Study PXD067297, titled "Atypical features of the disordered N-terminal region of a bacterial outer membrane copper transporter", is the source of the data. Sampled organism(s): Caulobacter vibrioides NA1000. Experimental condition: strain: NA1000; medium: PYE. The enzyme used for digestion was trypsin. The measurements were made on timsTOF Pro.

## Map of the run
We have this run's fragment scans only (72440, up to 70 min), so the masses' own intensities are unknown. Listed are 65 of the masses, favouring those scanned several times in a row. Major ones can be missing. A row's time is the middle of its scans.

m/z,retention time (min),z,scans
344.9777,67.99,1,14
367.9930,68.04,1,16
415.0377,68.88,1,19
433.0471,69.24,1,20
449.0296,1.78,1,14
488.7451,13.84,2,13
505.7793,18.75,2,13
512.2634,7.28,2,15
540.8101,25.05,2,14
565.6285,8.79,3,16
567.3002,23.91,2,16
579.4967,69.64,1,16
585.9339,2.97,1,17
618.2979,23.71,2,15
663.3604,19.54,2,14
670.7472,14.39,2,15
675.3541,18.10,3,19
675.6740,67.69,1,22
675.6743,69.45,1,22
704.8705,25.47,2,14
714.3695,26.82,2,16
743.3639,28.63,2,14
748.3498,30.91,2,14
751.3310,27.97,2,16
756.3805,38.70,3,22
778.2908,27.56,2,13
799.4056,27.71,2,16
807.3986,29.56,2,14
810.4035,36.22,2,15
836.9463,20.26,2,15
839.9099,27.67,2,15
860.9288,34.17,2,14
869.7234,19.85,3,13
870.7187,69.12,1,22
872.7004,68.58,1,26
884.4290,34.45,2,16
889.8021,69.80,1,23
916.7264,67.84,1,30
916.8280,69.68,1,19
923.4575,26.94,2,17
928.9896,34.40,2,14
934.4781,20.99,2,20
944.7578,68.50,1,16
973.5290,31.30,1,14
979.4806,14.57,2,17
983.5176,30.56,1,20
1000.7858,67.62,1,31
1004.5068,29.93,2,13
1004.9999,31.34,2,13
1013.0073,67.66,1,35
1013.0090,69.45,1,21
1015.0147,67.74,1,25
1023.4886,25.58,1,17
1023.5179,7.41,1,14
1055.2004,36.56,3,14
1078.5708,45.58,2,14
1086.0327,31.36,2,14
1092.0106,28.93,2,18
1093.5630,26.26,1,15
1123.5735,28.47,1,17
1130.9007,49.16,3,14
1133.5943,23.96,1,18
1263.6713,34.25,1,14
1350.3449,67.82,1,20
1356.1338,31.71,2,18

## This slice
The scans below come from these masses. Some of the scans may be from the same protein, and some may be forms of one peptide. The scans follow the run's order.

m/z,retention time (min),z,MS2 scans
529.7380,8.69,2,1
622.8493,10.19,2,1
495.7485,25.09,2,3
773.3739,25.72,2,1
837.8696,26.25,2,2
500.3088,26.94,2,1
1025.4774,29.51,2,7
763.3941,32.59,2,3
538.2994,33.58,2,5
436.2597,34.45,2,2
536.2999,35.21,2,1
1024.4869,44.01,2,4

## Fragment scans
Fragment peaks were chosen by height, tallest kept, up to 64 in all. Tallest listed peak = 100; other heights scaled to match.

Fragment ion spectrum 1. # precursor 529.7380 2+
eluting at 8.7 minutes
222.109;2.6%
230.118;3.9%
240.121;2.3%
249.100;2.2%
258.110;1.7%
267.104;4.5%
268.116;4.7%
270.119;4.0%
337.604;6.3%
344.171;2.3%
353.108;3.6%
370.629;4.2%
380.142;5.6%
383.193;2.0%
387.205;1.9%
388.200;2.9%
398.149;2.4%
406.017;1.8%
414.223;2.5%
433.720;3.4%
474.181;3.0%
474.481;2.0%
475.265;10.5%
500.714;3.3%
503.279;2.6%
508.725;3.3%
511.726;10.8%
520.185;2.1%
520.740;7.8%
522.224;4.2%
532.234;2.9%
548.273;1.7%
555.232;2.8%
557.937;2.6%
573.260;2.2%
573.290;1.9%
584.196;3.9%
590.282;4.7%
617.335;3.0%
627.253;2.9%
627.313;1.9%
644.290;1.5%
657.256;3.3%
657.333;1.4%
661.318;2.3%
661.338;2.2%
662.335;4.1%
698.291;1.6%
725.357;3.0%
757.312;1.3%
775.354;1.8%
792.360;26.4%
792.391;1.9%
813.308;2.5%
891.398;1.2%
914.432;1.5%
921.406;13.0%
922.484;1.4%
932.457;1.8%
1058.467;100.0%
Labelled peaks: 475.265 is y5, 590.282 is y6, 661.318 is y7, 792.360 is y8, 921.406 is y9, 267.104 is b2, 398.149 is b3, 584.196 is b5, 813.308 is b8, 387.205 is y4-NH3, 573.260 is y6-NH3, 644.290 is y7-NH3, 775.354 is y8-NH3, 249.100 is b2-H2O, 380.142 is b3-H2O, 520.740 is prec-H2O(2+)
Candidate: HEMADASAAR [99%]
From: Polyisoprenylphosphate hexose-1-phosphotransferase hfsE (hfsE, A0A0H3CAU6)

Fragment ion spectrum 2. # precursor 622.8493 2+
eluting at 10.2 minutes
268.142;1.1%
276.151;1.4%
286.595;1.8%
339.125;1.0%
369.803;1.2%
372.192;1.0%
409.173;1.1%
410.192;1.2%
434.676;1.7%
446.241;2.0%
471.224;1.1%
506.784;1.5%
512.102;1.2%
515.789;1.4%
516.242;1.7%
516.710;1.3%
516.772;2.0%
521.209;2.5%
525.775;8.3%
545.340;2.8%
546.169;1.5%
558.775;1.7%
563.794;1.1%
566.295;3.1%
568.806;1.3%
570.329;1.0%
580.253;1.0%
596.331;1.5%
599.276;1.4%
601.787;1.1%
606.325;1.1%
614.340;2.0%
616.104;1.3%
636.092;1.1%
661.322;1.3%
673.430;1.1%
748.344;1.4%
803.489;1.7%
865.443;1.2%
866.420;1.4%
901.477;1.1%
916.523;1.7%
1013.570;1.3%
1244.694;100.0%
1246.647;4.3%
Labelled peaks: 545.340 is y4, 673.430 is y5, 916.523 is y7, 506.784 is y8-NH3(2+), 570.329 is y9-H2O(2+), 614.340 is prec-NH3(2+), 1244.694 is prec
Candidate: SQLNEKELKR [90%]
From: TonB-dependent outer membrane receptor ChvT (chvT, A0A0H3CCA6)

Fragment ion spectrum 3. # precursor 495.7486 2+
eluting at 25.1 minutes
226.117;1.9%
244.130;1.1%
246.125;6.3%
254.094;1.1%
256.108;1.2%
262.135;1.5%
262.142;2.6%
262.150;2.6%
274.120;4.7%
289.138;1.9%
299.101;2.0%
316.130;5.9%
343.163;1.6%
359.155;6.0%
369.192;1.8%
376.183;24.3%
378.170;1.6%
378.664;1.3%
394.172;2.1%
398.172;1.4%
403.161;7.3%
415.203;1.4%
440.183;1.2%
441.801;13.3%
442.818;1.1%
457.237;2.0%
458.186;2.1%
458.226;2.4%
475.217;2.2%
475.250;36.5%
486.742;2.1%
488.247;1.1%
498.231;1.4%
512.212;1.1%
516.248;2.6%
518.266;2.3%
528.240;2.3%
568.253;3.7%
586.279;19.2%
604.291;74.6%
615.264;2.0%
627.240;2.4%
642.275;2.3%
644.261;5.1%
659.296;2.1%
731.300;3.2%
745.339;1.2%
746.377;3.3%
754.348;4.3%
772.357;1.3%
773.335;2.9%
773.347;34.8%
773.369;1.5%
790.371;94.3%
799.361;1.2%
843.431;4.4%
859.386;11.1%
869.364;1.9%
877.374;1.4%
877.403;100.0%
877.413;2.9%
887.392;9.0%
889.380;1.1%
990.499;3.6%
Labelled peaks: 262.142 is y2, 376.183 is y3, 475.250 is y4, 604.291 is y5, 790.371 is y6, 877.403 is y7, 516.248 is b4, 244.130 is y2-H2O, 359.155 is y3-NH3, 457.237 is y4-H2O, 458.226 is y4-NH3, 586.279 is y5-H2O, 772.357 is y6-H2O, 773.347 is y6-NH3, 859.386 is y7-H2O, 369.192 is b3-H2O, 498.231 is b4-H2O, 488.247 is a4, 486.742 is prec-H2O(2+), 246.125 is int. SW-CO, 256.108 is int. SW-H2O, 274.120 is int. SW, 316.130 is int. WE, 343.163 is int. EVN, 403.161 is int. SWE, 458.186 is int. EVND
Candidate: LSWEVNDK [99%]
From: TonB-dependent outer membrane receptor ChvT (chvT, A0A0H3CCA6)

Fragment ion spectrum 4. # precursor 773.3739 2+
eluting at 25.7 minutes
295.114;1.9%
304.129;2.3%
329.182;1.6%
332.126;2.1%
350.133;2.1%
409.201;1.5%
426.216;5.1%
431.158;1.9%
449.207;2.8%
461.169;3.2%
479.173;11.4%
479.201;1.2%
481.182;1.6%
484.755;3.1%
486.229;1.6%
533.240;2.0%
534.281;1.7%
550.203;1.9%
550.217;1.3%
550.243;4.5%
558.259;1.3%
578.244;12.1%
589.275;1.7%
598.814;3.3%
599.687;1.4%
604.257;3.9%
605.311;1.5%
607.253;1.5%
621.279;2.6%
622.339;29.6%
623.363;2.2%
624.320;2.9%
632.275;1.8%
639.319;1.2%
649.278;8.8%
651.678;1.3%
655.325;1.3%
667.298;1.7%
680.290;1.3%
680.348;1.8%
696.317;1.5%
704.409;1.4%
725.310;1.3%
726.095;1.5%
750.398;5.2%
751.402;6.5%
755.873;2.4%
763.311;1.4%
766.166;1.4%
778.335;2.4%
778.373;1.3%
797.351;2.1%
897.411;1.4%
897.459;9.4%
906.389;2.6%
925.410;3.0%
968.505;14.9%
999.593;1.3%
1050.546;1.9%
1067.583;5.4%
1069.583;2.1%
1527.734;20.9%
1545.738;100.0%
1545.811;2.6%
Labelled peaks: 426.216 is y3, 622.339 is y5, 750.398 is y6, 897.459 is y7, 968.505 is y8, 484.755 is y8(2+), 1067.583 is y9, 534.281 is y9(2+), 598.814 is y10(2+), 680.348 is y11(2+), 350.133 is b3, 479.173 is b4, 578.244 is b5, 649.278 is b6, 409.201 is y3-NH3, 605.311 is y5-NH3, 1050.546 is y9-NH3, 332.126 is b3-H2O, 461.169 is b4-H2O, 778.335 is b7-H2O, 906.389 is b8-H2O, 1545.738 is prec
Candidate: EGYEVAFQPVNHR [99%]
From: Glycosyl transferase family protein (CCNA_00502, A0A0H3C700)

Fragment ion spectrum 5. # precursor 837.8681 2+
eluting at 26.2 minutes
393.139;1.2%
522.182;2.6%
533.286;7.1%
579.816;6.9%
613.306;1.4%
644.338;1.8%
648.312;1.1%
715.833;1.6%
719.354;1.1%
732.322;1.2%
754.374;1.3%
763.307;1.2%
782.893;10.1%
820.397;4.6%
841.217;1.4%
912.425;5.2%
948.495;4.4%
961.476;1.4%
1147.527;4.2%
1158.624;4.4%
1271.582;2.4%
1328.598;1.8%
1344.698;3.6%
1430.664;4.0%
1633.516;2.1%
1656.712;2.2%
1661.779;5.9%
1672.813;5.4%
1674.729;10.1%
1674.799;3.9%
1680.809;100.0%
Labelled peaks: 912.425 is y8, 1271.582 is y11, 1328.598 is y12, 763.307 is b7, 1674.729 is prec
Candidate: MNTGPDFPTSSYETK [60%]; else something else [40%]
From: TonB-dependent outer membrane receptor ChvT (chvT, A0A0H3CCA6), if the peptide is right

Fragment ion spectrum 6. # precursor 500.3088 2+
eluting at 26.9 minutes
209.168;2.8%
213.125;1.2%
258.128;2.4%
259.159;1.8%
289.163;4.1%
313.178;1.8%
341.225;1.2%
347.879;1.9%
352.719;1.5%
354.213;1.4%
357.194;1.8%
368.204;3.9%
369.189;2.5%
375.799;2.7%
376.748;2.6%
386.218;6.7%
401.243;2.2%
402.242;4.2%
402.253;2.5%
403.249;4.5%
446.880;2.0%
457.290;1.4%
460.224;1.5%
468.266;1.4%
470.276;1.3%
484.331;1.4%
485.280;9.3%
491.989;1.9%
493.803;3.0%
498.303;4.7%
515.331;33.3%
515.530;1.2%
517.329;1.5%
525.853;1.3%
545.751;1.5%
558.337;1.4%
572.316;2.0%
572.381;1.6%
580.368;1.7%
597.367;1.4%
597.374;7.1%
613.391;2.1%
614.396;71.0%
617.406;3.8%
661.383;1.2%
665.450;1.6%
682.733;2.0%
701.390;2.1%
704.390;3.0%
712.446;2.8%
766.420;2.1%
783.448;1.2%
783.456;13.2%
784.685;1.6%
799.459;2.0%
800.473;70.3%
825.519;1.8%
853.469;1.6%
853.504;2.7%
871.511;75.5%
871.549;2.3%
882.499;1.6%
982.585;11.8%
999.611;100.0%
Labelled peaks: 289.163 is y2, 402.242 is y3, 515.331 is y4, 614.396 is y5, 800.473 is y6, 871.511 is y7, 386.218 is b3, 485.280 is b4, 498.303 is y4-NH3, 597.374 is y5-NH3, 783.448 is y6-NH3, 368.204 is b3-H2O, 369.189 is b3-NH3, 468.266 is b4-NH3, 580.368 is b5-H2O, 457.290 is a4, 999.611 is prec, 357.194 is int. AWV, 470.276 is int. AWVL
Candidate: KAWVLLNR [99%]
From: TonB-dependent outer membrane receptor ChvT (chvT, A0A0H3CCA6)

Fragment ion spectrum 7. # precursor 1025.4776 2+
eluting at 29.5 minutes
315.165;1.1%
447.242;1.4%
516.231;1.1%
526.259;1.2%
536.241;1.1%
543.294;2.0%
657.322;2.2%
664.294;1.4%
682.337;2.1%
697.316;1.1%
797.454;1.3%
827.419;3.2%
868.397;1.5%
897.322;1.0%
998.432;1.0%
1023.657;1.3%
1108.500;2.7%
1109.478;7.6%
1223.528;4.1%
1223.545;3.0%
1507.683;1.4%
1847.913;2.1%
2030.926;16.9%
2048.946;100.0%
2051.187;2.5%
Labelled peaks: 1109.478 is y10, 1223.528 is y11, 697.316 is y13(2+), 868.397 is y17(2+), 315.165 is b3, 657.322 is b7, 827.419 is b9, 664.294 is y6-H2O
Candidate: VTNIGGDGLNPNTDFSQ[Deamidated]GSR [25%]; else VTNIGGDGLNPN[Deamidated]TDFSQGSR [20%]; else VTNIGGDGLN[Deamidated]PNTDFSQGSR [5%]; else something else [50%]
These differ only in where the modification sits.
From: TonB-dependent outer membrane receptor ChvT (chvT, A0A0H3CCA6), if the peptide is right

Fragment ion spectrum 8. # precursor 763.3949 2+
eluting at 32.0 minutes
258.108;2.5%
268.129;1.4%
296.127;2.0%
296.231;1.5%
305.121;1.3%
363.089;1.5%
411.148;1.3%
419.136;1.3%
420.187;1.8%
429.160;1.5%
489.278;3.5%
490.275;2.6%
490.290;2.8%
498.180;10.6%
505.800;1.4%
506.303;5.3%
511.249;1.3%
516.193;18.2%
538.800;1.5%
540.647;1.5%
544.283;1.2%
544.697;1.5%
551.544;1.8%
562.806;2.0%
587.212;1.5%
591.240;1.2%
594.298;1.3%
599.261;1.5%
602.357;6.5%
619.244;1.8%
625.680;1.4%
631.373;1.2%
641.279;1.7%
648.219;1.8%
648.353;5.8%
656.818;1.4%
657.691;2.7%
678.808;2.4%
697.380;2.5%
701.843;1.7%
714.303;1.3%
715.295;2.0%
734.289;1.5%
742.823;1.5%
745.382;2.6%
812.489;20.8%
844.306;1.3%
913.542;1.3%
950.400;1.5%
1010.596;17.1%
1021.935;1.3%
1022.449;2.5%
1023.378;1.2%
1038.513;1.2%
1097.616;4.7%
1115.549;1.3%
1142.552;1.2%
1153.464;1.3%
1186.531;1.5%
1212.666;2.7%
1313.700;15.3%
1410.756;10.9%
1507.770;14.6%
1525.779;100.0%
Labelled peaks: 489.278 is y4, 602.357 is y5, 812.489 is y7, 913.542 is y8, 1010.596 is y9, 505.800 is y9(2+), 1097.616 is y10, 1212.666 is y11, 1313.700 is y12, 1410.756 is y13, 429.160 is b4, 516.193 is b5, 714.303 is b7, 648.353 is y12-H2O(2+), 697.380 is y13-NH3(2+), 296.127 is b3-H2O, 411.148 is b4-H2O, 498.180 is b5-H2O, 1525.779 is prec
Candidate: DPTN[Deamidated]SPTPLIQVSR [99%]
From: TonB-dependent outer membrane receptor ChvT (chvT, A0A0H3CCA6)

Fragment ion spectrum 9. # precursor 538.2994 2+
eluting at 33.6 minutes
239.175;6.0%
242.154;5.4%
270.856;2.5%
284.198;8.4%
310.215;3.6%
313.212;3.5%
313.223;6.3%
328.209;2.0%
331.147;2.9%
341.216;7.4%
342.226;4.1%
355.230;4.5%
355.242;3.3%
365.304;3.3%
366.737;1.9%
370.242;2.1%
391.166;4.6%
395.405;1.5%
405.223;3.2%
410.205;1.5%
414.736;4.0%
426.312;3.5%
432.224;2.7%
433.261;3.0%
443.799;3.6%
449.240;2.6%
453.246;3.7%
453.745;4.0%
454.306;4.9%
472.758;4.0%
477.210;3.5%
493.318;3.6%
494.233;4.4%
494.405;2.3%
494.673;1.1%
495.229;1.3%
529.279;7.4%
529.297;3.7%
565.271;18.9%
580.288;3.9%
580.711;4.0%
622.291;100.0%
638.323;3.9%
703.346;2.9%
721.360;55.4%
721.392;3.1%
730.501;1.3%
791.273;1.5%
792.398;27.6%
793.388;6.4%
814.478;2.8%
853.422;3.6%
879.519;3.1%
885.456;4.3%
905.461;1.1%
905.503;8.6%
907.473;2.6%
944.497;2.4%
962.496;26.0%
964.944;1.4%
Labelled peaks: 494.233 is y3, 565.271 is y4, 622.291 is y5, 721.360 is y6, 792.398 is y7, 453.246 is y8(2+), 962.496 is y9, 284.198 is b3, 355.230 is b4, 454.306 is b5, 477.210 is y3-NH3, 703.346 is y6-H2O, 944.497 is y9-H2O, 472.758 is y9-H2O(2+), 493.318 is b6-H2O, 529.297 is prec-H2O(2+), 341.216 is int. GLAV, 453.745 is y8(2+) 13C
Candidate: IGLAVGAEW[Trp->Kynurenin]R [85%]; else something else [15%]
From: TonB-dependent outer membrane receptor ChvT (chvT, A0A0H3CCA6)

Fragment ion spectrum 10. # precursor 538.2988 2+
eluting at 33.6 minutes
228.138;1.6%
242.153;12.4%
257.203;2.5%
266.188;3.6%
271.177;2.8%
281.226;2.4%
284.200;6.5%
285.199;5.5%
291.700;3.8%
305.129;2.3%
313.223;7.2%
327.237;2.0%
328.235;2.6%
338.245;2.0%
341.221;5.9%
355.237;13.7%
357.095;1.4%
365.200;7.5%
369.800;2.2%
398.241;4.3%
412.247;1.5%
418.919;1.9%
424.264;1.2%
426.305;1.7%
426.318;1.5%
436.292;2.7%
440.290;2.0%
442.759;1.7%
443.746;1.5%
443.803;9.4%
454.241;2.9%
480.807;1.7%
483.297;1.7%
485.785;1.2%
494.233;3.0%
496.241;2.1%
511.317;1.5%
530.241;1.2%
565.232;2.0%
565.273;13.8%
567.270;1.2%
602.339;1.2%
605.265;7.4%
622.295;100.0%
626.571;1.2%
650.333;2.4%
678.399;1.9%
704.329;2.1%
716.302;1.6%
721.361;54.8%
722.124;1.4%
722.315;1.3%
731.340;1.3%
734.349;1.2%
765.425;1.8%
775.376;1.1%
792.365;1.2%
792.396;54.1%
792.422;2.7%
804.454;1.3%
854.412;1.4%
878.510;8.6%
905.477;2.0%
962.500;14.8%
Same precursor as scan 9 and at about the same time. Shared peaks include scan 9's b3, b4, y3, y4, y5, y6, y7 and y9.
Labelled peaks: 365.200 is y2, 494.233 is y3, 565.273 is y4, 622.295 is y5, 721.361 is y6, 792.396 is y7, 905.477 is y8, 962.500 is y9, 284.200 is b3, 355.237 is b4, 511.317 is b6, 605.265 is y5-NH3, 704.329 is y6-NH3, 775.376 is y7-NH3, 266.188 is b3-H2O, 436.292 is b5-H2O, 327.237 is a4
Candidate: IGLAVGAEW[Trp->Kynurenin]R [90%]
From: TonB-dependent outer membrane receptor ChvT (chvT, A0A0H3CCA6)

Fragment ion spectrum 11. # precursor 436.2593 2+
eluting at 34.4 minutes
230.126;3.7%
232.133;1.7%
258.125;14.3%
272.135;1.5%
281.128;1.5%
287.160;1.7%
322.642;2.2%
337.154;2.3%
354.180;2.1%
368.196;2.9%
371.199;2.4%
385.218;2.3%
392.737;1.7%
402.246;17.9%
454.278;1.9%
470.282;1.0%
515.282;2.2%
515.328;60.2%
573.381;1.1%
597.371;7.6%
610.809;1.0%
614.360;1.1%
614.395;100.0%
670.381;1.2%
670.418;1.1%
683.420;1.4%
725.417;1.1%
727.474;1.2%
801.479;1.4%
Compared with scan 6, this peptide measures about 128.10 Da lighter. The peaks in common include scan 6's y3, y4 and y5. Moved by the same mass: scan 6's b3 to 258.125 (b2 here).
Labelled peaks: 402.246 is y3, 515.328 is y4, 614.395 is y5, 258.125 is b2, 470.282 is b4, 272.135 is y2-NH3, 385.218 is y3-NH3, 597.371 is y5-NH3, 230.126 is a2
Candidate: AWVLLNR [95%]
From: TonB-dependent outer membrane receptor ChvT (chvT, A0A0H3CCA6)

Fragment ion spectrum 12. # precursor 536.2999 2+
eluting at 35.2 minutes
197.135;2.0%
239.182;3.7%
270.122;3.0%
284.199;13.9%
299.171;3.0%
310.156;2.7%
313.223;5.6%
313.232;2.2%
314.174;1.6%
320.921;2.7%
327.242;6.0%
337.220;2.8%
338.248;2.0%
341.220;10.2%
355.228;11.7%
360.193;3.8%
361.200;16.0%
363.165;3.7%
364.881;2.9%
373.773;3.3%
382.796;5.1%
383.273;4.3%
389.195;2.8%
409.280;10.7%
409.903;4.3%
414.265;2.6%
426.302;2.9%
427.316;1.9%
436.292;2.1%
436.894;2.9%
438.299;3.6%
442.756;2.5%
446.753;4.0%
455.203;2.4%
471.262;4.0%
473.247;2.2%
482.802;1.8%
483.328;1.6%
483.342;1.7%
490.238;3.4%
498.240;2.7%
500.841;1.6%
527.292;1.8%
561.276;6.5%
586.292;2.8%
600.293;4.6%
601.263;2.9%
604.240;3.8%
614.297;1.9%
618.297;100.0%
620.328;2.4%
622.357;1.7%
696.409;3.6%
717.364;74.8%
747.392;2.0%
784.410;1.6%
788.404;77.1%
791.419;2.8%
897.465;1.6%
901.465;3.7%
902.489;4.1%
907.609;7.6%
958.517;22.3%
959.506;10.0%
Compared with scan 10, the neutral mass is about 4.00 Da lighter. The peaks in common include that scan's b3 and b4. Shifted by that mass: scan 10's y2 to 361.200, y3 to 490.238, y4 to 561.276, y5 to 618.297, y6 to 717.364.
Labelled peaks: 361.200 is y2, 490.238 is y3, 561.276 is y4, 618.297 is y5, 717.364 is y6, 788.404 is y7, 958.517 is y9, 284.199 is b3, 355.228 is b4, 600.293 is y5-H2O, 601.263 is y5-NH3, 337.220 is b4-H2O, 436.292 is b5-H2O, 527.292 is prec-H2O(2+), 299.171 is int. AVGA, 341.220 is int. GLAV
Candidate: IGLAVGAEWR [99%]
From: TonB-dependent outer membrane receptor ChvT (chvT, A0A0H3CCA6)

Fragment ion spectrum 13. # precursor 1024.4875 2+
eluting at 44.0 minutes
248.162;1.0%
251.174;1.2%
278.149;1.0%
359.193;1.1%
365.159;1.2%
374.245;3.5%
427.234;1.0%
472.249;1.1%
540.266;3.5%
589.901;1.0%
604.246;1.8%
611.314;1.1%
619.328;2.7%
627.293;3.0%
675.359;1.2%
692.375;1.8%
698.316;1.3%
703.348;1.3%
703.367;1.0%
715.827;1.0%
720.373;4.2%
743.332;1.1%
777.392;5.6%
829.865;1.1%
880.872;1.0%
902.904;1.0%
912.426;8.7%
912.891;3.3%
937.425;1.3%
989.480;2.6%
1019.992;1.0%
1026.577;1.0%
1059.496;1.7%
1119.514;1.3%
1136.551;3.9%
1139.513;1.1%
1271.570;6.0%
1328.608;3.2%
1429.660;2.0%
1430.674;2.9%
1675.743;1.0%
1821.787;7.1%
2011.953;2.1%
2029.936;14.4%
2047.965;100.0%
Labelled peaks: 248.162 is y2, 540.266 is y4, 627.293 is y5, 912.426 is y8, 1059.496 is y9, 1271.570 is y11, 1328.608 is y12, 1429.660 is y13, 1821.787 is y16, 374.245 is b3, 619.328 is b5, 720.373 is b6, 777.392 is b7, 989.480 is b9, 1136.551 is b10, 359.193 is y3-H2O, 902.904 is y16-NH3(2+), 703.348 is b6-NH3, 1119.514 is b10-NH3, 692.375 is a6, 2047.965 is prec, 1430.674 is y13 13C
Candidate: ILFMNTGPDFPTSSYETK [99%]
From: TonB-dependent outer membrane receptor ChvT (chvT, A0A0H3CCA6)

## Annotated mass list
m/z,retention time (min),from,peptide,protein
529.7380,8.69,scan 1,HEMADASAAR,hfsE
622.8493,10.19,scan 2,SQLNEKELKR,chvT
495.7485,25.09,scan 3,LSWEVNDK,chvT
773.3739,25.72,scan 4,EGYEVAFQPVNHR,Glycosyl transferase family protein (A0A0H3C700)
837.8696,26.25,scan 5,MNTGPDFPTSSYETK (uncertain),"chvT, if the peptide is right"
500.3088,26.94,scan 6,KAWVLLNR,chvT
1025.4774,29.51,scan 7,VTNIGGDGLNPNTDFSQ[Deamidated]GSR (only a guess),"chvT, if the peptide is right"
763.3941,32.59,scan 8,DPTN[Deamidated]SPTPLIQVSR,chvT
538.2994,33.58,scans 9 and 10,IGLAVGAEW[Trp->Kynurenin]R,chvT
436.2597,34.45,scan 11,AWVLLNR,chvT
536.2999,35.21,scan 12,IGLAVGAEWR,chvT
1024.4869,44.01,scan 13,ILFMNTGPDFPTSSYETK,chvT

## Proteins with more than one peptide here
- Scans 2, 3, 6, 8, 9, 10, 11, 12 and 13: 7 peptides of TonB-dependent outer membrane receptor ChvT (chvT, A0A0H3CCA6). These scans cover residues 54-67, 239-246, 484-493, 650-659, 676-693 and 986-993 of its 1093 residues. Scans 5 and 7 may belong here too.